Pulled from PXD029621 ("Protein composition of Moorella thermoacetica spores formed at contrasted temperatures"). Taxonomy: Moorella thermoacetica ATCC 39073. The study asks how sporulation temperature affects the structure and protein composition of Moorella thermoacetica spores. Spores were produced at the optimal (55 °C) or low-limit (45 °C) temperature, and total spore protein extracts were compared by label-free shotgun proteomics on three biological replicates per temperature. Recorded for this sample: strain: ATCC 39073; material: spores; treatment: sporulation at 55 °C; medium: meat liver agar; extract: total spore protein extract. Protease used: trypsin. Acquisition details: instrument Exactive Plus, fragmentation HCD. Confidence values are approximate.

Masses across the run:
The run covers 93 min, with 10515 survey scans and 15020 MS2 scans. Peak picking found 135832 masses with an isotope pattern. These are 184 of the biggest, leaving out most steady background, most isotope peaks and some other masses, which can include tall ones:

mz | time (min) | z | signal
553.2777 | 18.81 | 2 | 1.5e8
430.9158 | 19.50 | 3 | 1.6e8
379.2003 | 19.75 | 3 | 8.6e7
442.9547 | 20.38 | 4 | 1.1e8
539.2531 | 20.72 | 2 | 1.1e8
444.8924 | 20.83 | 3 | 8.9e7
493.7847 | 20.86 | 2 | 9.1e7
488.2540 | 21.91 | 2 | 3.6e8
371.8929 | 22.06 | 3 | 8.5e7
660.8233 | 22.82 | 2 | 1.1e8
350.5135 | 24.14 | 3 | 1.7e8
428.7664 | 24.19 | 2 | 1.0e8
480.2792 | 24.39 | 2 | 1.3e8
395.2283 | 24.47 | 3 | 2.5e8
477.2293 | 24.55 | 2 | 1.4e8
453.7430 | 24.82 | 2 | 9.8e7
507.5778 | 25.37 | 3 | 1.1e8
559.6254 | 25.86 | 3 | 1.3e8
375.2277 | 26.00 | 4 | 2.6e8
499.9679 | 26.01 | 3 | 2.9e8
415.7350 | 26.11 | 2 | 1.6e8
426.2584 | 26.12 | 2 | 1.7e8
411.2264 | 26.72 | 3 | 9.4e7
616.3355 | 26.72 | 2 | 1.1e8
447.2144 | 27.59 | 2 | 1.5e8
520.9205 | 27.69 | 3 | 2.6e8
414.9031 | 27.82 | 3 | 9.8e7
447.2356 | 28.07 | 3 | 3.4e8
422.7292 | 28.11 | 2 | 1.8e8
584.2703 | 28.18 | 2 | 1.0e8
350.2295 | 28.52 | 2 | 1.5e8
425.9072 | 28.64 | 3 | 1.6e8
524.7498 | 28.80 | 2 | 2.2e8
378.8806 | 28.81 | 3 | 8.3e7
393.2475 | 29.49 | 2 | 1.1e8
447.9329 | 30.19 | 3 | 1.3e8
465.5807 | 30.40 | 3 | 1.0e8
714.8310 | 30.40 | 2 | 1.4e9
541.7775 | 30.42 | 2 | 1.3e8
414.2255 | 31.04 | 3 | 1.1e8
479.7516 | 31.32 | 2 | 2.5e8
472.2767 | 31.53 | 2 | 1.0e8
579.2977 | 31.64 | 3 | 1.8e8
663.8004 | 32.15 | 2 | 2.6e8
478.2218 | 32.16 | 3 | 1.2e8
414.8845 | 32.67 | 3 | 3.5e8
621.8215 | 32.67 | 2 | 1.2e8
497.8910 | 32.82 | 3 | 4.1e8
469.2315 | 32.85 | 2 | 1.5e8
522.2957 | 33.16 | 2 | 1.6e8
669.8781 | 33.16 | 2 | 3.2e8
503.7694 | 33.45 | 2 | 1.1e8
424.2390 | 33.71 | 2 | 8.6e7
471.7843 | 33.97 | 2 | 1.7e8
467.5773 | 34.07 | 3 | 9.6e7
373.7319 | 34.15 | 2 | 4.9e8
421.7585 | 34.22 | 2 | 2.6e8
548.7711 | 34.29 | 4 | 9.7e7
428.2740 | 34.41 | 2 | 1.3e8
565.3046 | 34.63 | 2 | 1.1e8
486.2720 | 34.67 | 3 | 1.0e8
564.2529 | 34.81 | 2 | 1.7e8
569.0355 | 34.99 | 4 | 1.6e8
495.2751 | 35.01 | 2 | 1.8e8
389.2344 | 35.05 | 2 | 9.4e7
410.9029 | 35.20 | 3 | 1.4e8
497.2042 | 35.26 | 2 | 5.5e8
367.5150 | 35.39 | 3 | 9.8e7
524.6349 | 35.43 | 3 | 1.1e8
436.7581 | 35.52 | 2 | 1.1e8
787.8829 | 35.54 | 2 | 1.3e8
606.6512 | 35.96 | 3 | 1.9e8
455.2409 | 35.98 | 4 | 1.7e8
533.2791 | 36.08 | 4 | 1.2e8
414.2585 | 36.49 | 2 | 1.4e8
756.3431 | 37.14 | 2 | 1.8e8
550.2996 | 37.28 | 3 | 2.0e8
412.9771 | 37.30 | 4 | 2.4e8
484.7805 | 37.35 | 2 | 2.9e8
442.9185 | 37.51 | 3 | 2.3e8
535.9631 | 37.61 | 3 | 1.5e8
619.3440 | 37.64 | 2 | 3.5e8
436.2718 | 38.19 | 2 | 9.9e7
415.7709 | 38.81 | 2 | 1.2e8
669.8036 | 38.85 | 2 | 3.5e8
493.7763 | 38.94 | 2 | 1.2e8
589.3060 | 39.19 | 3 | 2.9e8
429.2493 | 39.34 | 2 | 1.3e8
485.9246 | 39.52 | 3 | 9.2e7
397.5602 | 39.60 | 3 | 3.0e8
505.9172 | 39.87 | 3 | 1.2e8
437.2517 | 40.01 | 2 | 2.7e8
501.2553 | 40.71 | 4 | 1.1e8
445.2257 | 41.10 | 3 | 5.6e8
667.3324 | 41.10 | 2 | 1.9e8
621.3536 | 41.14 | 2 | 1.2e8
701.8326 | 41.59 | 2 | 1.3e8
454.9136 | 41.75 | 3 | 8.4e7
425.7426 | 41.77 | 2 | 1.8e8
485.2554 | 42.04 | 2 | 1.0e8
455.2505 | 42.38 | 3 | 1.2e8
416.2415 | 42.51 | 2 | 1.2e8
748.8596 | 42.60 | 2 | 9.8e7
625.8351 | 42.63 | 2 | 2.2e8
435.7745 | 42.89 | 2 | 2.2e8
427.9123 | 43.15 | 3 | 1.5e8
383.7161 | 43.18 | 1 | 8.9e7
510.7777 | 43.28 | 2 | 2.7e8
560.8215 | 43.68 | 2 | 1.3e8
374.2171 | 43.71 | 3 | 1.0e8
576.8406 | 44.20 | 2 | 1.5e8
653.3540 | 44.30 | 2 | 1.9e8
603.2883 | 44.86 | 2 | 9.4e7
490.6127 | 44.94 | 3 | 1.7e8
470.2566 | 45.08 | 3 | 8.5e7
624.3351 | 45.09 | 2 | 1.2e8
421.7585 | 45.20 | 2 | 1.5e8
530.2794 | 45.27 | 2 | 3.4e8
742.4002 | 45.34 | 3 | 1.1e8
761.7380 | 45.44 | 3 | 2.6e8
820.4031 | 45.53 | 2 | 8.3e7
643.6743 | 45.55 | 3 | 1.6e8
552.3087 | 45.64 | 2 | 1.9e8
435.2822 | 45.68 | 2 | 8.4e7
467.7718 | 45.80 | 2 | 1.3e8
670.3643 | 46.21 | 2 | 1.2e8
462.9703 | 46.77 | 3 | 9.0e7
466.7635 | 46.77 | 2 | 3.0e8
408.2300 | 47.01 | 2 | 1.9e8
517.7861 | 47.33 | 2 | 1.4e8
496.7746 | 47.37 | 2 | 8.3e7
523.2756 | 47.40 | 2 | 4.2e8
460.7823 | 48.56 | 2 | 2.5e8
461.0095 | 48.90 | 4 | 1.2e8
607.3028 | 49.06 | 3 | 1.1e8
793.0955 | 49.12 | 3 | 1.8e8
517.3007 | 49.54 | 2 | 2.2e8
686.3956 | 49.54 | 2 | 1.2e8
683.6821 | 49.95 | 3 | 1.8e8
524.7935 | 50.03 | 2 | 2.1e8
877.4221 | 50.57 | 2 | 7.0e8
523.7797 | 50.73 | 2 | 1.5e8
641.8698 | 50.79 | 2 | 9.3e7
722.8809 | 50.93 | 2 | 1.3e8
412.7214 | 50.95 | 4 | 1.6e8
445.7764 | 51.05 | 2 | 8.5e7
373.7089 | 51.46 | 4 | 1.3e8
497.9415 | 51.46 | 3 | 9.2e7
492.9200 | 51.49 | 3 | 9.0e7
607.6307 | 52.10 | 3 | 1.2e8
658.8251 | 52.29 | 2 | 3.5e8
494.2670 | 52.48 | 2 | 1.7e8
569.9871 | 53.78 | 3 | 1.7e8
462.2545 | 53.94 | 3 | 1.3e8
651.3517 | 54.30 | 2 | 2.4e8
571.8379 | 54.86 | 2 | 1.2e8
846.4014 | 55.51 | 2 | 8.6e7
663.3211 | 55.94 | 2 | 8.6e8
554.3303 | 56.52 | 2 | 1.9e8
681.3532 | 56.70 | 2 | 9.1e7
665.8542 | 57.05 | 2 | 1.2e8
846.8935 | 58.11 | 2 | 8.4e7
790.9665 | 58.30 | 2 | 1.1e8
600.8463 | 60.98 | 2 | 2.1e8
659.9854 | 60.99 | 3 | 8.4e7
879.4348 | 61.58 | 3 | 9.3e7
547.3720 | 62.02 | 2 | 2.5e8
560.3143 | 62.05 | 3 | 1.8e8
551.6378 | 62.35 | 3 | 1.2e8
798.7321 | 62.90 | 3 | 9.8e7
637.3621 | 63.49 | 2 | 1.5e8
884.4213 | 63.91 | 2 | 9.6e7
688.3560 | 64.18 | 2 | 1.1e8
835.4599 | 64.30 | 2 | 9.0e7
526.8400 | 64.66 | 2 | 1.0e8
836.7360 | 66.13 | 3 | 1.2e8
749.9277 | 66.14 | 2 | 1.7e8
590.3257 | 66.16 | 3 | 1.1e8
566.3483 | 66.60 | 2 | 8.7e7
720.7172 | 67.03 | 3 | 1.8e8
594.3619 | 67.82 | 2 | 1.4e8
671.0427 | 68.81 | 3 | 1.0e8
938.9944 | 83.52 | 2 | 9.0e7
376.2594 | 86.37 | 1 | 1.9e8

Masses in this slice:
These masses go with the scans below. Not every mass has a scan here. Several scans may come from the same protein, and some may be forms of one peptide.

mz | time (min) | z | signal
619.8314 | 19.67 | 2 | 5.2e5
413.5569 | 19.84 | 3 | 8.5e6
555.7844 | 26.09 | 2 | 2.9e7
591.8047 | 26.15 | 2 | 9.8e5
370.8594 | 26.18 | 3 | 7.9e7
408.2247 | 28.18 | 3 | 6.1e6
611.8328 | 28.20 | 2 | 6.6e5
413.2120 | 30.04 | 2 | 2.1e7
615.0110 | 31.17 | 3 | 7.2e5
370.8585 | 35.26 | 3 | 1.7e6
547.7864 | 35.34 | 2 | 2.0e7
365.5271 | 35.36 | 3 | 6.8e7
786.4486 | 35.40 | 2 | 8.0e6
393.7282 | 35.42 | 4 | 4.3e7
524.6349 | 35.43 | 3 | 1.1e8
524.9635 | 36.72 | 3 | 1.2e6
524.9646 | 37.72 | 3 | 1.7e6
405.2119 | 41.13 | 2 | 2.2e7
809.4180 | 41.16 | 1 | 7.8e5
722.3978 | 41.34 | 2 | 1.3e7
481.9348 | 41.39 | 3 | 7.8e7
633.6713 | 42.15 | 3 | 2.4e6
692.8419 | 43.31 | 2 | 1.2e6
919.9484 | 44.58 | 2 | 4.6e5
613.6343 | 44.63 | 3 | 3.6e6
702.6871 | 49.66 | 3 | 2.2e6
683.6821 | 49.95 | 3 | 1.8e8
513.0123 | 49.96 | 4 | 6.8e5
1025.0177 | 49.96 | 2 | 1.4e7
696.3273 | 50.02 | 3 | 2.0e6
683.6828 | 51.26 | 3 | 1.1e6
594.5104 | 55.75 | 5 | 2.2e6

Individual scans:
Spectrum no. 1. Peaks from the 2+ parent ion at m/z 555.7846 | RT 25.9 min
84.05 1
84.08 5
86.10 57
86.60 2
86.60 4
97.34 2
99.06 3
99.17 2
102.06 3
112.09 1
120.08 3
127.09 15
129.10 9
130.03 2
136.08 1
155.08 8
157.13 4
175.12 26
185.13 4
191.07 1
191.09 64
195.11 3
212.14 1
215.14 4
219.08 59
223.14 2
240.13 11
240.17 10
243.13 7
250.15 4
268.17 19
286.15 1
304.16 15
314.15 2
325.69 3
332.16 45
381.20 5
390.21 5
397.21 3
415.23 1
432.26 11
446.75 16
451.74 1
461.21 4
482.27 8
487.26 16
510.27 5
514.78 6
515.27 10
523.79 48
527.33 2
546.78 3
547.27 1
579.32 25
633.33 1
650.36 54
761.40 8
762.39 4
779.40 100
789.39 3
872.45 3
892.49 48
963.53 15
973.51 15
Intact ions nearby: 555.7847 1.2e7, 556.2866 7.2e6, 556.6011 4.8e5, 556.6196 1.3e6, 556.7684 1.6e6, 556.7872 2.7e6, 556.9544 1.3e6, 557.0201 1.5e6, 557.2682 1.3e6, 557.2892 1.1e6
Hits:
1. M[Oxidation]AIEAFKER: 99%
Peak assignments: 84.05 E-H2O immonium, 84.08 K-NH3 immonium, 86.10 L/I immonium, 102.06 E immonium, 112.09 R-NH3 immonium, 120.08 F immonium, 155.08 b2-CH4SO, 157.13 int AI-CO, 175.12 y1, 185.13 int AI, 191.09 a2, 215.14 int IE-CO, 219.08 b2, 243.13 int IE, 268.17 b3-CH4SO, 286.15 y2-H2O, 304.16 y2, 325.69 y5^2, 332.16 b3, 381.20 y6-H2O^2, 390.21 y6^2, 397.21 b4-CH4SO, 415.23 y3-NH3, 432.26 y3, 446.75 y7^2, 461.21 b4, 482.27 y8^2, 523.79 prec-CH4SO^2, 546.78 prec-H2O^2, 547.27 prec-NH3^2, 579.32 y4, 633.33 y5-NH3, 650.36 y5, 761.40 y6-H2O, 779.40 y6, 872.45 b8-CH4SO, 892.49 y7, 963.53 y8

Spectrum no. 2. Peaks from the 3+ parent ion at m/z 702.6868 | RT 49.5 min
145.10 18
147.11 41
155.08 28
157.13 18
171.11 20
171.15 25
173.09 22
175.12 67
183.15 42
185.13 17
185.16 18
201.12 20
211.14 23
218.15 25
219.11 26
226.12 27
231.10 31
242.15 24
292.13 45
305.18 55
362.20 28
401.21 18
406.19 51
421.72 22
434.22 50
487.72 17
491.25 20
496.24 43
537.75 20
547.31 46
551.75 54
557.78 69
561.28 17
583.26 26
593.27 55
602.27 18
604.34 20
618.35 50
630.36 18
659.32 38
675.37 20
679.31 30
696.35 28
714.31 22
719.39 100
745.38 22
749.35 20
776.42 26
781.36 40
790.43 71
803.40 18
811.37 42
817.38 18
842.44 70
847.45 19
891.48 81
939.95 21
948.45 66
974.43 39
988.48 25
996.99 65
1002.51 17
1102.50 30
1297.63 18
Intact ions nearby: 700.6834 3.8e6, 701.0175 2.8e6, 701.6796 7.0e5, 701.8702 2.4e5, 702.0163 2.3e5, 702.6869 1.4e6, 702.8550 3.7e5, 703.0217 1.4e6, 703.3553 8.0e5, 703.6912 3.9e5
Hits:
1. IPGAYH[Carbamidomethyl]IDYQTATAIESAK: 70%
Peak assignments: 147.11 y1, 183.15 a2, 201.12 y2-NH3, 211.14 b2, 218.15 y2, 226.12 int PGA, 305.18 y3, 434.22 y4, 547.31 y5, 583.26 int PGAYH[Carbamidomethyl], 618.35 y6, 696.35 b6, 719.39 y7, 790.43 y8, 891.48 y9, 939.95 y17-NH3^2, 988.48 y18-NH3^2, 996.99 y18^2, 1002.51 y10-NH3, 1297.63 y12

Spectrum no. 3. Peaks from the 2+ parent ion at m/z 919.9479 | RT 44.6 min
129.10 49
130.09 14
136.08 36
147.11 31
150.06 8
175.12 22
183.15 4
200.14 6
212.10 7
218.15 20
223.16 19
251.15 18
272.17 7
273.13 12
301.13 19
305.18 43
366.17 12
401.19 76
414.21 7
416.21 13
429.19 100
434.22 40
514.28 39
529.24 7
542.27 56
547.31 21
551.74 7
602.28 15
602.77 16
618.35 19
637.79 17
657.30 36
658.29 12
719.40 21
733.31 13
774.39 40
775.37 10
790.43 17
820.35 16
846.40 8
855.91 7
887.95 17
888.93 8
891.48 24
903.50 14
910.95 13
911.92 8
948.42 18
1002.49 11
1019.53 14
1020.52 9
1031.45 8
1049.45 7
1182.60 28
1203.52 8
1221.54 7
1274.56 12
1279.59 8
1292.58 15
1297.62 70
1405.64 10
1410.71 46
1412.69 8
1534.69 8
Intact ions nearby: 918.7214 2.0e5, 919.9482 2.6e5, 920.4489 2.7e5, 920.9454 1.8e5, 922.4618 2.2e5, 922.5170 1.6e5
Hits:
1. GAYHIDYQTATAIESAK: 99%
Peak assignments: 129.10 y1-H2O, 130.09 y1-NH3, 136.08 Y immonium, 147.11 y1, 200.14 y2-H2O, 218.15 y2, 223.16 int HI-CO, 251.15 int HI, 273.13 int YH-CO, 301.13 int YH, 305.18 y3, 401.19 a4, 414.21 int YHI, 416.21 y4-H2O, 429.19 b4, 434.22 y4, 514.28 a5, 529.24 int YHID, 542.27 b5, 547.31 y5, 602.28 b11-H2O^2, 618.35 y6, 637.79 b12-H2O^2, 657.30 b6, 719.40 y7, 774.39 y14^2, 790.43 y8, 820.35 b7, 891.48 y9, 910.95 prec-H2O^2, 948.42 b8, 1019.53 y10, 1031.45 b9-H2O, 1182.60 y11, 1292.58 b12, 1297.62 y12, 1410.71 y13

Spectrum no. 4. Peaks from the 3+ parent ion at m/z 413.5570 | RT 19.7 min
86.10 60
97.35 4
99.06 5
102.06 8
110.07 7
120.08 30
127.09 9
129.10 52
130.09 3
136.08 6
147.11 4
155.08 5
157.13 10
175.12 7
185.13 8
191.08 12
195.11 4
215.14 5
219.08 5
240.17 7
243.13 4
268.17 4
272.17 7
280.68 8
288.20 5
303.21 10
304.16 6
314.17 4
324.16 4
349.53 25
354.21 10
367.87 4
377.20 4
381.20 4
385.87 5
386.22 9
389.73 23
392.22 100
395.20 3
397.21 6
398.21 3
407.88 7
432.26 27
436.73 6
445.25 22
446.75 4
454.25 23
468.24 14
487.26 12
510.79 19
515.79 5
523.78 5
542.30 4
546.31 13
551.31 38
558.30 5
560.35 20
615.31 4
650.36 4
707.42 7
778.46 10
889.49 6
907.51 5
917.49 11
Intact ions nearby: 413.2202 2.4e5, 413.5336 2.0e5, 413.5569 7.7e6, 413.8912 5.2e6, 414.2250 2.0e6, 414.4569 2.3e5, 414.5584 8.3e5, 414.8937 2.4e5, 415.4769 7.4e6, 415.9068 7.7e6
Compared with scan 1, the neutral mass is about 128.09 Da heavier. The peaks in common include scan 1's b2. Moved by the same mass: scan 1's y1 to 303.21 (y2 here), y2 to 432.26 (y3 here), y3 to 560.35 (y4 here), y4 to 707.42 (y5 here), y5 to 778.46 (y6 here).
Hits:
1. M[Oxidation]AIEAFKERK: 99%
Peak assignments: 86.10 L/I immonium, 102.06 E immonium, 120.08 F immonium, 129.10 y1-H2O, 130.09 y1-NH3, 147.11 y1, 155.08 b2-CH4SO, 157.13 int AI-CO, 185.13 int AI, 191.08 a2, 215.14 int IE-CO, 219.08 b2, 243.13 int IE, 268.17 b3-CH4SO, 272.17 y4-NH3^2, 280.68 y4^2, 303.21 y2, 314.17 int AIE, 354.21 y5^2, 389.73 y6^2, 392.22 prec-CH4SO^3, 397.21 b4-CH4SO, 407.88 prec-NH3^3, 432.26 y3, 445.25 y7-H2O^2, 454.25 y7^2, 468.24 b5-CH4SO, 510.79 y8^2, 546.31 y9^2, 560.35 y4, 615.31 b6-CH4SO, 707.42 y5, 778.46 y6, 889.49 y7-H2O, 907.51 y7

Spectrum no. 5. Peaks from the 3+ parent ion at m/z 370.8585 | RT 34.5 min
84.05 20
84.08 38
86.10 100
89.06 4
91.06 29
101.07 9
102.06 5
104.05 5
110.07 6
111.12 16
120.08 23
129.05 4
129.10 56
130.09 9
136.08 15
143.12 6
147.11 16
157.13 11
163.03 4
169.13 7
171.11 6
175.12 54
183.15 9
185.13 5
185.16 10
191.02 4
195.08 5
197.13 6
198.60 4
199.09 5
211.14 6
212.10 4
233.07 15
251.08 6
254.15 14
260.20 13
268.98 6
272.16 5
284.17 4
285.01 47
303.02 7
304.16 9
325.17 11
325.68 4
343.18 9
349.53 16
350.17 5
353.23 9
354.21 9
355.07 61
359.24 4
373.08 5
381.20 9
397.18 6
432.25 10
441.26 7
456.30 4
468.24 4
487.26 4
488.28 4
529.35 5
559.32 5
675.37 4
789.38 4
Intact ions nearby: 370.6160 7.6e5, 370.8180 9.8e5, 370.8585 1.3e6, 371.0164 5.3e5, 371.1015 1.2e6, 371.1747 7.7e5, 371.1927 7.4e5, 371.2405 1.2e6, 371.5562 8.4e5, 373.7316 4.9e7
Same neutral mass as scan 1, in a different charge state, but 9 min later. Shared peaks include scan 1's y1, y2, y3 and y5^2.
Hits:
1. M[Oxidation]AIEAFKER: 98%
Peak assignments: 84.05 E-H2O immonium, 84.08 K-NH3 immonium, 86.10 L/I immonium, 102.06 E immonium, 104.05 M immonium, 120.08 F immonium, 175.12 y1, 304.16 y2, 325.68 y5^2, 349.53 prec-CH4SO^3, 381.20 y6-H2O^2, 432.25 y3

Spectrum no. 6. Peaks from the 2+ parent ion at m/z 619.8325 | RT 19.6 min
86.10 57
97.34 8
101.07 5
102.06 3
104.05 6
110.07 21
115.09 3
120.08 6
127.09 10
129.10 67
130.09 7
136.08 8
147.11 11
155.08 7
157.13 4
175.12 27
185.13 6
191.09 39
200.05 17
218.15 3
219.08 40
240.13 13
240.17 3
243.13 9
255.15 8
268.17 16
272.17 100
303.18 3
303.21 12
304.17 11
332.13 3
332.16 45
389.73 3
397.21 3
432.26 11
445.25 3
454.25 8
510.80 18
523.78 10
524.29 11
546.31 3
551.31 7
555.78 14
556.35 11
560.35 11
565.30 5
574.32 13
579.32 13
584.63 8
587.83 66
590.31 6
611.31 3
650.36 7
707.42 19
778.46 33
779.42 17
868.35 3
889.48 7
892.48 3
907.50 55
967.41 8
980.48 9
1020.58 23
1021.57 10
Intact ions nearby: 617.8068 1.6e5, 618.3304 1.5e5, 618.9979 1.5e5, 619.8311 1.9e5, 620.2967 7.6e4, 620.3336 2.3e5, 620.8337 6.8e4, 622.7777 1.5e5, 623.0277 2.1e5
Same neutral mass as scan 4, at another charge and at about the same time. Recurring here: that scan's y4, y5, y6, y6^2, y7, y7^2, y8^2 and y9^2.
Hits:
1. M[Oxidation]AIEAFKERK: 99%
Peak assignments: 86.10 L/I immonium, 102.06 E immonium, 104.05 M immonium, 120.08 F immonium, 129.10 y1-H2O, 130.09 y1-NH3, 147.11 y1, 155.08 b2-CH4SO, 157.13 int AI-CO, 185.13 int AI, 191.09 a2, 219.08 b2, 243.13 int IE, 268.17 b3-CH4SO, 303.21 y2, 304.17 a3, 332.16 b3, 389.73 y6^2, 397.21 b4-CH4SO, 432.26 y3, 445.25 y7-H2O^2, 454.25 y7^2, 510.80 y8^2, 546.31 y9^2, 560.35 y4, 587.83 prec-CH4SO^2, 707.42 y5, 778.46 y6, 889.48 y7-H2O, 907.50 y7, 1020.58 y8

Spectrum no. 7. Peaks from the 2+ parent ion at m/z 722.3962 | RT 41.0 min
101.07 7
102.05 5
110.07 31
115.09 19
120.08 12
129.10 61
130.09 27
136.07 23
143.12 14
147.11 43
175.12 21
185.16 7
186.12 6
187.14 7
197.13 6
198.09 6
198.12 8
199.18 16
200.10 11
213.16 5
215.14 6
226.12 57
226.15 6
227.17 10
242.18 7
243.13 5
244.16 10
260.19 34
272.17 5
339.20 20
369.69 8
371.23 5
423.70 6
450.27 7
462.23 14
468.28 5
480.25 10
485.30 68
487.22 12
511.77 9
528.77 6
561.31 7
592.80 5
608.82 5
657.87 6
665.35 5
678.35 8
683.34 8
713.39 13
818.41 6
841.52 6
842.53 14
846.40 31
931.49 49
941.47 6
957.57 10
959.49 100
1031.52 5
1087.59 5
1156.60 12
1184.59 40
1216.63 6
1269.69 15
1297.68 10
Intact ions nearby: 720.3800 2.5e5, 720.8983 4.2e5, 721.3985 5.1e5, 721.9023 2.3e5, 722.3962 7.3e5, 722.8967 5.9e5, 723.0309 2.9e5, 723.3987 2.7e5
Hits:
1. ESNRPVYIPQIK: 90%
Peak assignments: 101.07 Q immonium, 102.05 a1, 129.10 y1-H2O, 130.09 y1-NH3, 136.07 Y immonium, 147.11 y1, 197.13 int PV, 198.12 int PQ-CO, 226.12 int PQ, 242.18 y2-H2O, 260.19 y2, 339.20 int IPQ, 371.23 y3-NH3, 423.70 b7^2, 468.28 y4-NH3, 480.25 b8^2, 485.30 y4, 487.22 b4, 528.77 b9^2, 592.80 b10^2, 657.87 y11^2, 683.34 b6, 713.39 prec-H2O^2, 818.41 a7, 846.40 b7, 931.49 a8, 941.47 b8-H2O, 957.57 y8, 959.49 b8, 1156.60 a10, 1184.59 b10, 1269.69 a11, 1297.68 b11

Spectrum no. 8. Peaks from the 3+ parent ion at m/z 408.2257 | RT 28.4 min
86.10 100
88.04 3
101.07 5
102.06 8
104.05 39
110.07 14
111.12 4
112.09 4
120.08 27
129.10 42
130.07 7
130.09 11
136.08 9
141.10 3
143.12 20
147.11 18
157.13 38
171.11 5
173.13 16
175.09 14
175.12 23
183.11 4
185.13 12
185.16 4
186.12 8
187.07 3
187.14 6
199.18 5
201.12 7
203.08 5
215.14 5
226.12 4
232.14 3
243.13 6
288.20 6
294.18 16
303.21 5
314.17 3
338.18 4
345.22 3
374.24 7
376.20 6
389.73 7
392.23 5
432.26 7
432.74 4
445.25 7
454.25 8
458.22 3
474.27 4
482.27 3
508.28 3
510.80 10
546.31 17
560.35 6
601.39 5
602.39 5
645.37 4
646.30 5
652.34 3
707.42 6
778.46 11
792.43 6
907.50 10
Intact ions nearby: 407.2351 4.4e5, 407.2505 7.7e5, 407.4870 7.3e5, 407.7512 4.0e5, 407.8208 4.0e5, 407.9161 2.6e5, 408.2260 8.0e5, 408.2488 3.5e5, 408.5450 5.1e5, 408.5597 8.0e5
Relative to scan 4, the neutral mass is about 15.99 Da lighter. Shared peaks include scan 4's y4, y5, y6, y6^2, y7, y7^2, y8^2 and y9^2. Shifted by that mass: that scan's b2 to 203.08.
Hits:
1. MAIEAFKERK: 99%
Peak assignments: 86.10 L/I immonium, 102.06 E immonium, 104.05 M immonium, 112.09 R-NH3 immonium, 120.08 F immonium, 129.10 y1-H2O, 130.09 y1-NH3, 147.11 y1, 157.13 int AI-CO, 175.09 a2, 185.13 int AI, 203.08 b2, 215.14 int IE-CO, 243.13 int IE, 303.21 y2, 314.17 int AIE, 389.73 y6^2, 432.26 y3, 445.25 y7-H2O^2, 454.25 y7^2, 510.80 y8^2, 546.31 y9^2, 560.35 y4, 707.42 y5, 778.46 y6, 907.50 y7

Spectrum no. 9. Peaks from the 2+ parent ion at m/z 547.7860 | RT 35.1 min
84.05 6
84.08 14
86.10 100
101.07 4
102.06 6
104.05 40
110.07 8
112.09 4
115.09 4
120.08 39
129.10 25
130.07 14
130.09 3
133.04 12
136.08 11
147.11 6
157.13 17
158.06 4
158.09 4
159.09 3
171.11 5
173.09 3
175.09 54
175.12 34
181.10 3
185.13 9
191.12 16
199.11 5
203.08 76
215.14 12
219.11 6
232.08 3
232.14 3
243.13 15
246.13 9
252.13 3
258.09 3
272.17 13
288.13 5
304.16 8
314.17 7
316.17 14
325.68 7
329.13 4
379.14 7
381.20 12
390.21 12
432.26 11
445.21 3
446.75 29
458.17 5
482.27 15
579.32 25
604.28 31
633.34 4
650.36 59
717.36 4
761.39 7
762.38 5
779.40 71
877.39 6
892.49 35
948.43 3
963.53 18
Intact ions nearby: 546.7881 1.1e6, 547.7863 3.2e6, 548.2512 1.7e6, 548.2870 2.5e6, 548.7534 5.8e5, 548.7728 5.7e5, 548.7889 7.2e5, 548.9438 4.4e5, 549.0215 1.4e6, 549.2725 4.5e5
Compared with scan 5, the neutral mass is about 16.00 Da lighter. The peaks in common include that scan's y1, y2, y3 and y5^2.
Hits:
1. MAIEAFKER: 99%
Peak assignments: 84.05 E-H2O immonium, 84.08 K-NH3 immonium, 86.10 L/I immonium, 102.06 E immonium, 104.05 M immonium, 112.09 R-NH3 immonium, 120.08 F immonium, 157.13 int AI-CO, 158.09 y1-NH3, 175.09 a2, 175.12 y1, 185.13 int AI, 203.08 b2, 215.14 int IE-CO, 243.13 int IE, 304.16 y2, 314.17 int AIE, 316.17 b3, 325.68 y5^2, 381.20 y6-H2O^2, 390.21 y6^2, 432.26 y3, 446.75 y7^2, 482.27 y8^2, 579.32 y4, 633.34 y5-NH3, 650.36 y5, 761.39 y6-H2O, 762.38 y6-NH3, 779.40 y6, 892.49 y7, 963.53 y8
Another precursor seems to contribute: FAC[Carbamidomethyl]IPC[Carbamidomethyl]AEK/2 at m/z 548.25, with 147.11 y1, 219.11 b2, 379.14 b3, 604.28 y5, 717.36 y6, 877.39 y7, 948.43 y8

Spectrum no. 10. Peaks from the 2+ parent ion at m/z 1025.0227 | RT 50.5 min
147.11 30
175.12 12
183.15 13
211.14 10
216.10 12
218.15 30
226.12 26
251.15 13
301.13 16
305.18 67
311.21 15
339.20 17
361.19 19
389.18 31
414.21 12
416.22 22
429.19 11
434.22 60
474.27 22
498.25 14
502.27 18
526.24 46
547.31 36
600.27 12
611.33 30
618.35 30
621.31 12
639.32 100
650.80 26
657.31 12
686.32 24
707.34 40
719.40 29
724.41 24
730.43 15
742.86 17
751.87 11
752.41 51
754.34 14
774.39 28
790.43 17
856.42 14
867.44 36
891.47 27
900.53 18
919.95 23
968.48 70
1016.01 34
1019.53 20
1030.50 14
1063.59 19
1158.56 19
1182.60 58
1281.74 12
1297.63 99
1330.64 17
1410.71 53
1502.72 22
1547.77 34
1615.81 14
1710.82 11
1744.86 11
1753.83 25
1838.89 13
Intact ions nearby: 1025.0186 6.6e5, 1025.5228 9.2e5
Relative to scan 3, the neutral mass is about 210.15 Da heavier. The peaks in common include that scan's y7, y8, y9, y10, y11, y12, y13 and y14^2. Shifted by that mass: that scan's b4 to 639.32 (b6 here), b5 to 752.41 (b7 here), b6 to 867.44 (b8 here), b7 to 1030.50 (b9 here), b8 to 1158.56 (b10 here).
Hits:
1. IPGAYHIDYQTATAIESAK: 99%
Peak assignments: 147.11 y1, 183.15 a2, 211.14 b2, 218.15 y2, 226.12 int PGA, 251.15 int HI, 301.13 int YH, 305.18 y3, 311.21 a4, 339.20 b4, 389.18 int PGAY, 414.21 int YHI, 416.22 y4-H2O, 429.19 int GAYH, 434.22 y4, 474.27 a5, 502.27 b5, 526.24 int PGAYH, 547.31 y5, 611.33 a6, 618.35 y6, 621.31 b6-H2O, 639.32 b6, 657.31 b12-NH3^2, 707.34 b13-H2O^2, 719.40 y7, 724.41 a7, 742.86 b14-H2O^2, 751.87 b14^2, 752.41 b7, 774.39 y14^2, 790.43 y8, 867.44 b8, 891.47 y9, 919.95 y17^2, 968.48 y18^2, 1016.01 prec-H2O^2, 1019.53 y10, 1030.50 b9, 1158.56 b10, 1182.60 y11, 1297.63 y12, 1330.64 b12, 1410.71 y13, 1502.72 b14, 1547.77 y14, 1615.81 b15, 1710.82 y15, 1744.86 b16, 1838.89 y17

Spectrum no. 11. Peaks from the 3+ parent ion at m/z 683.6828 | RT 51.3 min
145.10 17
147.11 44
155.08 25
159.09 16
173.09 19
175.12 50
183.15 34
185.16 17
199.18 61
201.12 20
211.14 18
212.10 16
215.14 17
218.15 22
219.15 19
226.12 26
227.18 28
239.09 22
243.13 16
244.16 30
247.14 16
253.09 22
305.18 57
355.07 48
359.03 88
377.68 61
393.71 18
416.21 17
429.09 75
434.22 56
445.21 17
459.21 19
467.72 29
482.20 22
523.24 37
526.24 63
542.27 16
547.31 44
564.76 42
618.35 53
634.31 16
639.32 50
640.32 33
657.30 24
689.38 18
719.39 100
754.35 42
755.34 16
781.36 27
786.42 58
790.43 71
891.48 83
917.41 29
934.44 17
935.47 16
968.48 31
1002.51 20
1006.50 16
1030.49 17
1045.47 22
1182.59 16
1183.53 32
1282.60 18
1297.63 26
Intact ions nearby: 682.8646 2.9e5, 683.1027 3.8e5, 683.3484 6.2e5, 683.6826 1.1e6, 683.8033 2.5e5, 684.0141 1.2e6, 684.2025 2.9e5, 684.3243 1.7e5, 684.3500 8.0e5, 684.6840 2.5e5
Same neutral mass as scan 10, at another charge. The peaks in common include scan 10's y5, y6, y7, y8, y9, y11, y12 and y18^2.
Hits:
1. IPGAYHIDYQTATAIESAK: 99%
Peak assignments: 147.11 y1, 183.15 a2, 201.12 y2-NH3, 211.14 b2, 218.15 y2, 226.12 int PGA, 305.18 y3, 416.21 y4-H2O, 434.22 y4, 526.24 int PGAYH, 547.31 y5, 618.35 y6, 639.32 b6, 719.39 y7, 790.43 y8, 891.48 y9, 968.48 y18^2, 1002.51 y10-NH3, 1030.49 b9, 1182.59 y11, 1297.63 y12

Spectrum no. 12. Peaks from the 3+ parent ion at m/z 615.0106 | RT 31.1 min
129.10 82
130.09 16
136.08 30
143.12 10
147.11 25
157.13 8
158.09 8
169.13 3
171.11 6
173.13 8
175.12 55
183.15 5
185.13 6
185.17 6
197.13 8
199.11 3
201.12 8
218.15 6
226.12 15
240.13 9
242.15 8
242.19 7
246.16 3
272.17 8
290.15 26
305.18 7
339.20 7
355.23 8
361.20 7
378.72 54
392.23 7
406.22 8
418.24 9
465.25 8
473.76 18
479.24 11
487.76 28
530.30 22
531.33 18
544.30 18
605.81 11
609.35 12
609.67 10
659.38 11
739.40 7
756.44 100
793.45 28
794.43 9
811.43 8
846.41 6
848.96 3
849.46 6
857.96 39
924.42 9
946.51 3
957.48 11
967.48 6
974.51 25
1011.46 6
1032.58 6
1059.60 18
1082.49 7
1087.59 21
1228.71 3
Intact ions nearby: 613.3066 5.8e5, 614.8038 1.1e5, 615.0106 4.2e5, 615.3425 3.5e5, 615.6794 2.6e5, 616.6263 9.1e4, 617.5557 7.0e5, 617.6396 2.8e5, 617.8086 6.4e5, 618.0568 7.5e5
Hits:
1. KESNRPVYIPQIKN[Deamidated]R: 99%
Peak assignments: 136.08 Y immonium, 158.09 y1-NH3, 169.13 int PV-CO, 175.12 y1, 197.13 int PV, 226.12 int PQ, 240.13 b2-H2O, 242.15 int QI, 242.19 int IK, 290.15 y2, 339.20 int IPQ, 378.72 y6^2, 406.22 b7^2, 418.24 y3, 479.24 b8-NH3^2, 487.76 b8^2, 531.33 y4, 544.30 b9^2, 659.38 y5, 739.40 y6-NH3, 756.44 y6, 793.45 y13^2, 848.96 y14-H2O^2, 849.46 y14-NH3^2, 857.96 y14^2, 946.51 a8, 957.48 b8-NH3, 974.51 b8, 1032.58 y8, 1059.60 a9, 1087.59 b9, 1228.71 y10

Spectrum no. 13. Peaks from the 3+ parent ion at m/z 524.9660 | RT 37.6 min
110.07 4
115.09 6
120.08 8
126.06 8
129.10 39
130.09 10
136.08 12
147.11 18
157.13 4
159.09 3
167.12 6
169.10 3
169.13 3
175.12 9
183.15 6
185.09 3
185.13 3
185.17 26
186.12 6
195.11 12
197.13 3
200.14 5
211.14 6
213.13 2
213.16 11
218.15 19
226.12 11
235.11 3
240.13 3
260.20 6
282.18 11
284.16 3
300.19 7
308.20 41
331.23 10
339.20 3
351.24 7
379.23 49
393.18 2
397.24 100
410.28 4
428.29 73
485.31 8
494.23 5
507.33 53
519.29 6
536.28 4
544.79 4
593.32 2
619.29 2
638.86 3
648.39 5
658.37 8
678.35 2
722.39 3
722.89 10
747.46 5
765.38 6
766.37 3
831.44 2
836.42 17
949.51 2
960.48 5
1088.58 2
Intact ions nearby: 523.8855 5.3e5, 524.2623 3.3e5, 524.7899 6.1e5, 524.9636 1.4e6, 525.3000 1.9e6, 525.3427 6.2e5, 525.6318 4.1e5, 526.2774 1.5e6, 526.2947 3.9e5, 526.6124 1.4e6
Hits:
1. KESN[Deamidated]RPVYIPQIK: 45%
Peak assignments: 129.10 y1-H2O, 130.09 y1-NH3, 136.08 Y immonium, 147.11 y1, 240.13 b2-H2O, 260.20 y2, 485.31 y4, 519.29 prec-NH3^3, 536.28 b9-NH3^2, 544.79 b9^2, 593.32 b10^2, 658.37 y11^2, 722.89 y12^2, 1088.58 b9

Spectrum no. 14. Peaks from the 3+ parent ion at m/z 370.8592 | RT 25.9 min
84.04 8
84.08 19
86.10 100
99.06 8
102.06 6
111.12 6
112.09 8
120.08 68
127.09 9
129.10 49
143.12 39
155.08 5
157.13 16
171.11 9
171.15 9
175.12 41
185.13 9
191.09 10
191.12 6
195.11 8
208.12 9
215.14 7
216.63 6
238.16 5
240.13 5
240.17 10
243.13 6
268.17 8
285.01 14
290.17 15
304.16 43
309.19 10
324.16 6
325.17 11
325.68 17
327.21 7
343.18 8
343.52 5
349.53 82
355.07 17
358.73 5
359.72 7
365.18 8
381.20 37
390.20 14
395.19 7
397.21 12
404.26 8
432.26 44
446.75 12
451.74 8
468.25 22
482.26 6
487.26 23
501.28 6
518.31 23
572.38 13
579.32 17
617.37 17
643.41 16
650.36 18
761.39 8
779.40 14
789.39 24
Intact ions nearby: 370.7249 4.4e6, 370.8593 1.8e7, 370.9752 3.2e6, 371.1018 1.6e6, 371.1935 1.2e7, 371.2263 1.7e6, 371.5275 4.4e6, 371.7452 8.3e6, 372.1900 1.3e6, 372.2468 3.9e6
The same neutral mass as scan 1, in a different charge state and at about the same time. The peaks in common include that scan's y3, y4, y5, y5^2, y6, y6^2, y7^2 and y8^2.
Hits:
1. M[Oxidation]AIEAFKER: 99%
Peak assignments: 84.04 E-H2O immonium, 84.08 K-NH3 immonium, 86.10 L/I immonium, 102.06 E immonium, 112.09 R-NH3 immonium, 120.08 F immonium, 155.08 b2-CH4SO, 157.13 int AI-CO, 175.12 y1, 185.13 int AI, 191.09 a2, 208.12 y3-NH3^2, 215.14 int IE-CO, 216.63 y3^2, 243.13 int IE, 268.17 b3-CH4SO, 290.17 y4^2, 304.16 y2, 325.68 y5^2, 349.53 prec-CH4SO^3, 365.18 prec-NH3^3, 381.20 y6-H2O^2, 390.20 y6^2, 397.21 b4-CH4SO, 432.26 y3, 446.75 y7^2, 468.25 b5-CH4SO, 482.26 y8^2, 579.32 y4, 650.36 y5, 761.39 y6-H2O, 779.40 y6, 789.39 b7-H2O

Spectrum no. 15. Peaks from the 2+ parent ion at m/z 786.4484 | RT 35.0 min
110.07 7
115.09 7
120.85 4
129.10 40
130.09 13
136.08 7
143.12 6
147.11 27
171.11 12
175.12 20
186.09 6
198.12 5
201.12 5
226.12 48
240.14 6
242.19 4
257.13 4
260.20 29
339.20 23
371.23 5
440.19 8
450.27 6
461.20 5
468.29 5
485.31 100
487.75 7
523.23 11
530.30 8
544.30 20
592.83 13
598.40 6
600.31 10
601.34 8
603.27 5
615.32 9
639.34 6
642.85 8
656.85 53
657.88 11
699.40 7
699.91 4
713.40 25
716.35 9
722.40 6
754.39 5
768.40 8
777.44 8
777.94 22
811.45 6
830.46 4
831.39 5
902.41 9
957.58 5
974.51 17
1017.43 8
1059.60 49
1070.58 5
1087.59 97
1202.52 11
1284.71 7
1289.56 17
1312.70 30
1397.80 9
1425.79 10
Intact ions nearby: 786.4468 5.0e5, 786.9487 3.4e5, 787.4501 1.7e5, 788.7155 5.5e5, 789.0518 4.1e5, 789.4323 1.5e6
Relative to scan 7, the neutral mass is about 128.10 Da heavier. Recurring here: scan 7's y1, y2, y4, y8 and y11^2. Shifted by that mass, divided by the ion's charge: scan 7's b4 to 615.32 (b5 here), b6 to 811.45 (b7 here), b7 to 974.51 (b8 here), b7^2 to 487.75 (b8^2 here), b8 to 1087.59 (b9 here).
Hits:
1. KESNRPVYIPQIK: 99%
Peak assignments: 129.10 y1-H2O, 130.09 y1-NH3, 136.08 Y immonium, 147.11 y1, 198.12 int PQ-CO, 226.12 int PQ, 240.14 b2-H2O, 242.19 y2-H2O, 260.20 y2, 339.20 int IPQ, 371.23 y3-NH3, 468.29 y4-NH3, 485.31 y4, 487.75 b8^2, 544.30 b9^2, 592.83 b10^2, 598.40 y5, 615.32 b5, 656.85 b11^2, 657.88 y11^2, 713.40 b12^2, 722.40 y12^2, 777.44 prec-H2O^2, 777.94 prec-NH3^2, 811.45 b7, 957.58 y8, 974.51 b8, 1059.60 a9, 1087.59 b9, 1284.71 a11, 1312.70 b11, 1397.80 a12, 1425.79 b12

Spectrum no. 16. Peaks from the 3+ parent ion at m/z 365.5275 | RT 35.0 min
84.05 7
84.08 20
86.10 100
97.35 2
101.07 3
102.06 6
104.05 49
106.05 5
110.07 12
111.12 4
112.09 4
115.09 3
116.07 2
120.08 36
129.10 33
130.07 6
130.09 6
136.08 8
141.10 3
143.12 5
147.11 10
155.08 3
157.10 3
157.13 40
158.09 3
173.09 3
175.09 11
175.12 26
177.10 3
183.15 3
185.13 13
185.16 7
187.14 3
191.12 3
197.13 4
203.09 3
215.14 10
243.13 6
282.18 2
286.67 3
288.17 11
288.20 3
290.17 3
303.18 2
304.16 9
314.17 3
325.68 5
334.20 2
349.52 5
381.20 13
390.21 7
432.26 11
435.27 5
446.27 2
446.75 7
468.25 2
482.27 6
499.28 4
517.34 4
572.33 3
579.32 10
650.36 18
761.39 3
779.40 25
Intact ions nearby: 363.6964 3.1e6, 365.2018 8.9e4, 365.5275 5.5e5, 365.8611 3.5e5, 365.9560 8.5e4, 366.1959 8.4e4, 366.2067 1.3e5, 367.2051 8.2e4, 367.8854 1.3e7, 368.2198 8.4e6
The same neutral mass as scan 9, in a different charge state and at about the same time. Recurring here: scan 9's y3, y4, y5, y5^2, y6, y6^2, y7^2 and y8^2.
Hits:
1. MAIEAFKER: 99%
Peak assignments: 84.05 E-H2O immonium, 84.08 K-NH3 immonium, 86.10 L/I immonium, 102.06 E immonium, 104.05 M immonium, 112.09 R-NH3 immonium, 120.08 F immonium, 157.13 int AI-CO, 158.09 y1-NH3, 175.09 a2, 175.12 y1, 185.13 int AI, 203.09 b2, 215.14 int IE-CO, 243.13 int IE, 288.17 a3, 290.17 y4^2, 304.16 y2, 314.17 int AIE, 325.68 y5^2, 381.20 y6-H2O^2, 390.21 y6^2, 432.26 y3, 446.75 y7^2, 482.27 y8^2, 579.32 y4, 650.36 y5, 761.39 y6-H2O, 779.40 y6

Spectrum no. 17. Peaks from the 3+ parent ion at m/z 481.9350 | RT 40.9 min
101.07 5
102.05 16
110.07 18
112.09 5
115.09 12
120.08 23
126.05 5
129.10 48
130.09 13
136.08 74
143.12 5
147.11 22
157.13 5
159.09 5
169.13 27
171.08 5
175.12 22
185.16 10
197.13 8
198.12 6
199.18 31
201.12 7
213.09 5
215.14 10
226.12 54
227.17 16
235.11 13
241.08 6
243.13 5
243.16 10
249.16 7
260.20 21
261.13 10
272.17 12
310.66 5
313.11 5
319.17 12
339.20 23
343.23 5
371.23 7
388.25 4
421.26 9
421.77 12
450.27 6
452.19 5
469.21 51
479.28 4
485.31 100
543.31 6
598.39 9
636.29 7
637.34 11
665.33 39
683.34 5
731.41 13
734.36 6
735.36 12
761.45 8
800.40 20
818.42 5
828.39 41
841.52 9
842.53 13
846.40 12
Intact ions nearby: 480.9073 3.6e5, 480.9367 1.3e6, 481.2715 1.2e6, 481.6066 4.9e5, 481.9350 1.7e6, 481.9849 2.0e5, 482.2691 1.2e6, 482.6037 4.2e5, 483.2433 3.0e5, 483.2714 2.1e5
Same neutral mass as scan 7, in a different charge state and at about the same time. The peaks in common include scan 7's b6, b7, y1, y2 and y4.
Hits:
1. ESNRPVYIPQIK: 99%
Peak assignments: 101.07 Q immonium, 102.05 a1, 112.09 R-NH3 immonium, 129.10 y1-H2O, 130.09 y1-NH3, 136.08 Y immonium, 147.11 y1, 169.13 int PV-CO, 197.13 int PV, 198.12 int PQ-CO, 226.12 int PQ, 235.11 b4-H2O^2, 243.16 y4^2, 260.20 y2, 313.11 b3-H2O, 339.20 int IPQ, 371.23 y3-NH3, 388.25 y3, 469.21 b4-H2O, 485.31 y4, 598.39 y5, 665.33 b6-H2O, 683.34 b6, 761.45 y6, 818.42 a7, 828.39 b7-H2O, 846.40 b7

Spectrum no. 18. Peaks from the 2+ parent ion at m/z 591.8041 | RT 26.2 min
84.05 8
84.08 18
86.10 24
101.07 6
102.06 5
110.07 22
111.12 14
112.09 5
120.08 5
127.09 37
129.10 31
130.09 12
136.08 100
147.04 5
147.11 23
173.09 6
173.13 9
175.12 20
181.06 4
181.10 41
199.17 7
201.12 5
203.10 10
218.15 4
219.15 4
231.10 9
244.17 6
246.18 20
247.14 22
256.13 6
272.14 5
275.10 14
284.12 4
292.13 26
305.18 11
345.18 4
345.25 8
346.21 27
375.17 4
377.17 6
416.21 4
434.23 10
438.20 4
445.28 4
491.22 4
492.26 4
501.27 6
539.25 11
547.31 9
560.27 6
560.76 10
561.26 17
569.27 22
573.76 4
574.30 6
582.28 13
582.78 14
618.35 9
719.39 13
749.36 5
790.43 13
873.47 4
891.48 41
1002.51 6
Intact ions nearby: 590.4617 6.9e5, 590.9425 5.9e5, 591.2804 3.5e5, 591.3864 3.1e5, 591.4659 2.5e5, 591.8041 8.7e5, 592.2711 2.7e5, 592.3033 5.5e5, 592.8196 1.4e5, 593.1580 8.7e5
Compared with scan 3, this peptide measures about 656.29 Da lighter. Recurring here: scan 3's y2, y3, y4, y5, y6, y7, y8 and y9. Moved by the same mass: that scan's b8 to 292.13 (b2 here).
Hits:
1. YQTATAIESAK: 99%
Peak assignments: 84.05 E-H2O immonium, 84.08 K-NH3 immonium, 86.10 L/I immonium, 101.07 Q immonium, 102.06 E immonium, 129.10 y1-H2O, 130.09 y1-NH3, 136.08 Y immonium, 147.11 y1, 173.09 int TA, 201.12 y2-NH3, 218.15 y2, 275.10 b2-NH3, 292.13 b2, 305.18 y3, 375.17 b3-H2O, 416.21 y4-H2O, 434.23 y4, 501.27 y10-H2O^2, 547.31 y5, 618.35 y6, 719.39 y7, 790.43 y8, 873.47 y9-H2O, 891.48 y9, 1002.51 y10-NH3

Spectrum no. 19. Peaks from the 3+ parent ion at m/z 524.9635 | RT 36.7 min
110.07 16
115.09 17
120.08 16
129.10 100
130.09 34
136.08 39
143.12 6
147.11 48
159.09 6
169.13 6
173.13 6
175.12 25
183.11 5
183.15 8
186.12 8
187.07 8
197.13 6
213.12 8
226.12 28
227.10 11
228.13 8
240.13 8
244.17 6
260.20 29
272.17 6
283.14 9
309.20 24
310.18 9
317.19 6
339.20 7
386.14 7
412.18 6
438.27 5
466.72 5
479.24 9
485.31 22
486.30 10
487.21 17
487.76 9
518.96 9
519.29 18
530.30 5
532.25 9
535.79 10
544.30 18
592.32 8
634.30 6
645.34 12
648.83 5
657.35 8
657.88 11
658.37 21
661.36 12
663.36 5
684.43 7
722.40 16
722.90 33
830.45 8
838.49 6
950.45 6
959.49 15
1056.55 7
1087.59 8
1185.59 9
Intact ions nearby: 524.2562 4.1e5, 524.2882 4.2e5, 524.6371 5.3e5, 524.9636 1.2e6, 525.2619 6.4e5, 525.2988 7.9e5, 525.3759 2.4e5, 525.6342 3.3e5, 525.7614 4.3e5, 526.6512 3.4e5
Relative to scan 15, the neutral mass is about 0.99 Da heavier. Recurring here: scan 15's b8^2, b9, b9^2, y1 and y2. Shifted by that mass, divided by the ion's charge: scan 15's b11^2 to 657.35, y4 to 486.30, y11^2 to 658.37, y12^2 to 722.90.
Hits:
1. KESNRPVYIPQ[Deamidated]IK: 90%
Peak assignments: 129.10 y1-H2O, 130.09 y1-NH3, 136.08 Y immonium, 147.11 y1, 240.13 b2-H2O, 260.20 y2, 479.24 b8-NH3^2, 486.30 y4, 487.76 b8^2, 518.96 prec-H2O^3, 519.29 prec-NH3^3, 535.79 b9-NH3^2, 544.30 b9^2, 648.83 b11-NH3^2, 657.35 b11^2, 658.37 y11^2, 722.90 y12^2, 1087.59 b9

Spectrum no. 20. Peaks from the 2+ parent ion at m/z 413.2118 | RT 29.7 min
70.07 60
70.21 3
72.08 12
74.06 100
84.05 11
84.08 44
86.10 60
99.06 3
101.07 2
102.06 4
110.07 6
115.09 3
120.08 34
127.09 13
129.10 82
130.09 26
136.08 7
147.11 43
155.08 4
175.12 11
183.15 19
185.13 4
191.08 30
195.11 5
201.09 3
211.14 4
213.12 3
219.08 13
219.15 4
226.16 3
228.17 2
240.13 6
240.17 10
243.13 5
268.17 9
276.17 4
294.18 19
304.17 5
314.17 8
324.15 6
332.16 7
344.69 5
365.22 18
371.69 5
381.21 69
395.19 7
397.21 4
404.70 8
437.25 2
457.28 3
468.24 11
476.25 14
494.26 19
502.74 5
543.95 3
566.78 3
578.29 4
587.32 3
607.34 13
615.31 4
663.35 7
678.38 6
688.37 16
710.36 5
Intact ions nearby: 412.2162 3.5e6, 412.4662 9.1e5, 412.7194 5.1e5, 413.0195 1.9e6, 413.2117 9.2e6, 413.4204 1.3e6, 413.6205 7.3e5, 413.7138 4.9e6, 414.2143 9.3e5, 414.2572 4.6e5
Relative to scan 1, the neutral mass is about 285.15 Da lighter. Shared peaks include that scan's b2 and b3. Moved by the same mass: scan 1's y3 to 147.11 (y1 here), y4 to 294.18 (y2 here), y5 to 365.22 (y3 here), y6 to 494.26 (y4 here), y7 to 607.34 (y5 here).
Hits:
1. M[Oxidation]AIEAFK: 99%
Peak assignments: 84.05 E-H2O immonium, 84.08 K-NH3 immonium, 86.10 L/I immonium, 102.06 E immonium, 120.08 F immonium, 129.10 y1-H2O, 130.09 y1-NH3, 147.11 y1, 155.08 b2-CH4SO, 191.08 a2, 219.08 b2, 268.17 b3-CH4SO, 276.17 y2-H2O, 294.18 y2, 304.17 y5^2, 314.17 int AIE, 332.16 b3, 365.22 y3, 381.21 prec-CH4SO^2, 397.21 b4-CH4SO, 404.70 prec-NH3^2, 468.24 b5-CH4SO, 476.25 y4-H2O, 494.26 y4, 607.34 y5, 615.31 b6-CH4SO, 678.38 y6

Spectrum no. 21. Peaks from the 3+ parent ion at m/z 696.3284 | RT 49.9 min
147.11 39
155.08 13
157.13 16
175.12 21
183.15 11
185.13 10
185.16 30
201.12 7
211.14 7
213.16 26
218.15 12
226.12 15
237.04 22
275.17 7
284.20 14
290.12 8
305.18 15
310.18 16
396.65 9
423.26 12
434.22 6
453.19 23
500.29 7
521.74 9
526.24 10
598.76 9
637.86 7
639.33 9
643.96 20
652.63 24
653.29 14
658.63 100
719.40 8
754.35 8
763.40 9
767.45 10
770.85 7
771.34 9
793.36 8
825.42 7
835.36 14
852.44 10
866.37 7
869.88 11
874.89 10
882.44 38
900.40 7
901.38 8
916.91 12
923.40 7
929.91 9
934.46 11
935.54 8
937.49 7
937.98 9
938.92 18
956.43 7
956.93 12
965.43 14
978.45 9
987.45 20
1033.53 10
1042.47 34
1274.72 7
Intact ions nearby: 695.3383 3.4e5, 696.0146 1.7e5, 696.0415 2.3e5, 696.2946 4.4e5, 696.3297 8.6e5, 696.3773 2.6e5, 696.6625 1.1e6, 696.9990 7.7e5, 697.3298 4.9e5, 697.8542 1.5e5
Compared with scan 10, the neutral mass is about 37.93 Da heavier. Recurring here: scan 10's b2, b6, y1, y2, y3, y4 and y7. Shifted by that mass, divided by the ion's charge: scan 10's b14^2 to 770.85, y14^2 to 793.36, y17^2 to 938.92, y18^2 to 987.45.
Hits:
1. IPGAYHIDYQTATAIESAK, carrying a calcium ion in place of two protons (+37.947 Da) at an undetermined site: 90%
Peak assignments: 147.11 y1, 183.15 a2, 201.12 y2-NH3, 211.14 b2, 218.15 y2, 226.12 int PGA, 305.18 y3, 434.22 y4, 453.19 b8^2, 526.24 int PGAYH, 598.76 b10^2, 639.33 b6, 658.63 y18^3, 719.40 y7, 770.85 b14^2, 793.36 y14^2, 866.37 y15-NH3^2, 874.89 y15^2, 929.91 y17-H2O^2, 938.92 y17^2, 978.45 y18-H2O^2, 987.45 y18^2

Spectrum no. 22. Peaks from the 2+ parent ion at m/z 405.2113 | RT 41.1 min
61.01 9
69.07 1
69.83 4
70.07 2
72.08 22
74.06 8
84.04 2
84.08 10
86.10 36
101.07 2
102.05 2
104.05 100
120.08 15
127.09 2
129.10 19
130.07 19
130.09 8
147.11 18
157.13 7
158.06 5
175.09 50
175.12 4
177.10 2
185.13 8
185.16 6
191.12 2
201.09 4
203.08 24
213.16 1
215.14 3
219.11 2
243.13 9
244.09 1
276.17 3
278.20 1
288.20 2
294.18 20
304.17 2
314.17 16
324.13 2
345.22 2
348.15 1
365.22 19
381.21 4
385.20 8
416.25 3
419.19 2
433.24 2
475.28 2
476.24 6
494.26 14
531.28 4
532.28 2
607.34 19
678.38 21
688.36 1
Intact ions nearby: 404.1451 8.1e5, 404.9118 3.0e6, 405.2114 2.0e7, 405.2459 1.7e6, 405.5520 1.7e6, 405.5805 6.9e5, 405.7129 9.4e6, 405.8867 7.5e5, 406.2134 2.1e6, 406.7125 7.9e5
Relative to scan 20, this peptide measures about 16.00 Da lighter. Recurring here: that scan's y1, y2, y3, y4, y5, y5^2 and y6. Shifted by that mass: that scan's b2 to 203.08.
Hits:
1. MAIEAFK: 90%
Peak assignments: 84.04 E-H2O immonium, 84.08 K-NH3 immonium, 86.10 L/I immonium, 102.05 E immonium, 104.05 M immonium, 120.08 F immonium, 129.10 y1-H2O, 130.09 y1-NH3, 147.11 y1, 157.13 int AI-CO, 175.09 a2, 185.13 int AI, 191.12 int AF-CO, 201.09 int EA, 203.08 b2, 215.14 int IE-CO, 219.11 int AF, 243.13 int IE, 276.17 y2-H2O, 294.18 y2, 304.17 y5^2, 314.17 int AIE, 348.15 int EAF, 365.22 y3, 385.20 int AIEA, 476.24 y4-H2O, 494.26 y4, 607.34 y5, 678.38 y6

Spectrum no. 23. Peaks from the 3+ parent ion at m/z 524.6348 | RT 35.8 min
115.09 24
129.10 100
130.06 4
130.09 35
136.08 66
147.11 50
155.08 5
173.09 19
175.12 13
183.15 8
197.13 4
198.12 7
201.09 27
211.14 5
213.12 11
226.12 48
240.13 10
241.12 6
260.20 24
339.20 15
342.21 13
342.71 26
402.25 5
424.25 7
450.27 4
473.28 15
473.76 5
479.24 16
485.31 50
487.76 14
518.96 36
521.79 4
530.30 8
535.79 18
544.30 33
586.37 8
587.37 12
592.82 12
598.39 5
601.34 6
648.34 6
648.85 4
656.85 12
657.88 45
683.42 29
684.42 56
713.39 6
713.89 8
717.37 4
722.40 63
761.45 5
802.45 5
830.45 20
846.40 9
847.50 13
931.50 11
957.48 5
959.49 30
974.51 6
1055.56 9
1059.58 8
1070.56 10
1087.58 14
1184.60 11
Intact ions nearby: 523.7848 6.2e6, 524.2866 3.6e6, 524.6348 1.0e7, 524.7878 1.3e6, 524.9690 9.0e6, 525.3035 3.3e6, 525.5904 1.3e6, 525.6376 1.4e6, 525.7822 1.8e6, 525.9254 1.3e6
Same neutral mass as scan 15, in a different charge state. Recurring here: scan 15's b11^2, b12^2, y1, y2, y4, y5, y11^2 and y12^2.
Hits:
1. KESNRPVYIPQIK: 99%
Peak assignments: 129.10 y1-H2O, 130.09 y1-NH3, 136.08 Y immonium, 147.11 y1, 173.09 b3^2, 183.15 int IP-CO, 197.13 int PV, 198.12 int PQ-CO, 211.14 int IP, 226.12 int PQ, 240.13 b2-H2O, 241.12 b2-NH3, 260.20 y2, 339.20 int IPQ, 479.24 b8-NH3^2, 485.31 y4, 487.76 b8^2, 518.96 prec-NH3^3, 535.79 b9-NH3^2, 544.30 b9^2, 592.82 b10^2, 598.39 y5, 648.34 b11-NH3^2, 656.85 b11^2, 657.88 y11^2, 713.39 b12^2, 713.89 y12-NH3^2, 722.40 y12^2, 761.45 y6, 957.48 b8-NH3, 974.51 b8, 1070.56 b9-NH3, 1087.58 b9
Another precursor seems to contribute: AEYPLAVQR/2 at m/z 523.79, with 175.12 y1, 201.09 b2, 402.25 y3, 473.28 y4, 586.37 y5, 683.42 y6

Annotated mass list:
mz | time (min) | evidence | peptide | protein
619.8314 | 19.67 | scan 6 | M[Oxidation]AIEAFKERK | Carbon monoxide dehydrogenase/acetyl-CoA synthase subunit beta (P27989)
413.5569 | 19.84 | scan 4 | M[Oxidation]AIEAFKERK | Carbon monoxide dehydrogenase/acetyl-CoA synthase subunit beta (P27989)
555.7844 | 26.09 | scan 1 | M[Oxidation]AIEAFKER | Carbon monoxide dehydrogenase/acetyl-CoA synthase subunit beta (P27989)
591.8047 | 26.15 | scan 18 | YQTATAIESAK | Carbon monoxide dehydrogenase/acetyl-CoA synthase subunit beta (P27989)
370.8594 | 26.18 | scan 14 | M[Oxidation]AIEAFKER | Carbon monoxide dehydrogenase/acetyl-CoA synthase subunit beta (P27989)
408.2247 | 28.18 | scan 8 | MAIEAFKERK | Carbon monoxide dehydrogenase/acetyl-CoA synthase subunit beta (P27989)
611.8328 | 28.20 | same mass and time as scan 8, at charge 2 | MAIEAFKERK | Carbon monoxide dehydrogenase/acetyl-CoA synthase subunit beta (P27989)
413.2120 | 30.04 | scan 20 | M[Oxidation]AIEAFK | Carbon monoxide dehydrogenase/acetyl-CoA synthase subunit beta (P27989)
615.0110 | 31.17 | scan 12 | KESNRPVYIPQIKN[Deamidated]R | Carbon monoxide dehydrogenase/acetyl-CoA synthase subunit beta (P27989)
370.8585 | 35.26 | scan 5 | M[Oxidation]AIEAFKER | Carbon monoxide dehydrogenase/acetyl-CoA synthase subunit beta (P27989)
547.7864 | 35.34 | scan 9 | MAIEAFKER | Carbon monoxide dehydrogenase/acetyl-CoA synthase subunit beta (P27989)
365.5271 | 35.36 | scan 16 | MAIEAFKER | Carbon monoxide dehydrogenase/acetyl-CoA synthase subunit beta (P27989)
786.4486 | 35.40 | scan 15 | KESNRPVYIPQIK | Carbon monoxide dehydrogenase/acetyl-CoA synthase subunit beta (P27989)
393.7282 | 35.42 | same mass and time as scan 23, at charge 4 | KESNRPVYIPQIK | Carbon monoxide dehydrogenase/acetyl-CoA synthase subunit beta (P27989)
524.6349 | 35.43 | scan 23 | KESNRPVYIPQIK | Carbon monoxide dehydrogenase/acetyl-CoA synthase subunit beta (P27989)
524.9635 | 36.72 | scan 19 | KESNRPVYIPQ[Deamidated]IK | Carbon monoxide dehydrogenase/acetyl-CoA synthase subunit beta (P27989)
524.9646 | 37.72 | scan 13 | KESN[Deamidated]RPVYIPQIK (only a guess) | Carbon monoxide dehydrogenase/acetyl-CoA synthase subunit beta (P27989), if the peptide is right
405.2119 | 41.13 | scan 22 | MAIEAFK | Carbon monoxide dehydrogenase/acetyl-CoA synthase subunit beta (P27989)
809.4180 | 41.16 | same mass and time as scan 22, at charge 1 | MAIEAFK | Carbon monoxide dehydrogenase/acetyl-CoA synthase subunit beta (P27989)
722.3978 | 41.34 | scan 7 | ESNRPVYIPQIK | Carbon monoxide dehydrogenase/acetyl-CoA synthase subunit beta (P27989)
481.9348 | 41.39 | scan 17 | ESNRPVYIPQIK | Carbon monoxide dehydrogenase/acetyl-CoA synthase subunit beta (P27989)
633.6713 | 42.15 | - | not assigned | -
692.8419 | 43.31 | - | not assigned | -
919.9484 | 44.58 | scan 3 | GAYHIDYQTATAIESAK | Carbon monoxide dehydrogenase/acetyl-CoA synthase subunit beta (P27989)
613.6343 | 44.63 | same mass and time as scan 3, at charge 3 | GAYHIDYQTATAIESAK | Carbon monoxide dehydrogenase/acetyl-CoA synthase subunit beta (P27989)
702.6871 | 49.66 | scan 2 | IPGAYH[Carbamidomethyl]IDYQTATAIESAK (uncertain) | Carbon monoxide dehydrogenase/acetyl-CoA synthase subunit beta (P27989), if the peptide is right
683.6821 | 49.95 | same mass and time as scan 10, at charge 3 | IPGAYHIDYQTATAIESAK | Carbon monoxide dehydrogenase/acetyl-CoA synthase subunit beta (P27989)
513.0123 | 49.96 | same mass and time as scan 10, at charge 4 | IPGAYHIDYQTATAIESAK | Carbon monoxide dehydrogenase/acetyl-CoA synthase subunit beta (P27989)
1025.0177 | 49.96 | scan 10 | IPGAYHIDYQTATAIESAK | Carbon monoxide dehydrogenase/acetyl-CoA synthase subunit beta (P27989)
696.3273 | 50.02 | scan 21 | IPGAYHIDYQTATAIESAK with a calcium ion in place of two protons (+37.947 Da); the site is not settled | Carbon monoxide dehydrogenase/acetyl-CoA synthase subunit beta (P27989)
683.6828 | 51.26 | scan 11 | IPGAYHIDYQTATAIESAK | Carbon monoxide dehydrogenase/acetyl-CoA synthase subunit beta (P27989)
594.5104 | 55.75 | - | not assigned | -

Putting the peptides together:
- Scans 1, 3, 4, 5, 6, 7, 8, 9, 10, 11, 12, 14, 15, 16, 17, 18, 19, 20, 21, 22 and 23: 9 peptides of Carbon monoxide dehydrogenase/acetyl-CoA synthase subunit beta (P27989). These scans cover residues 380-398 and 403-426 of its 674 residues. Scans 2 and 13 may belong here too.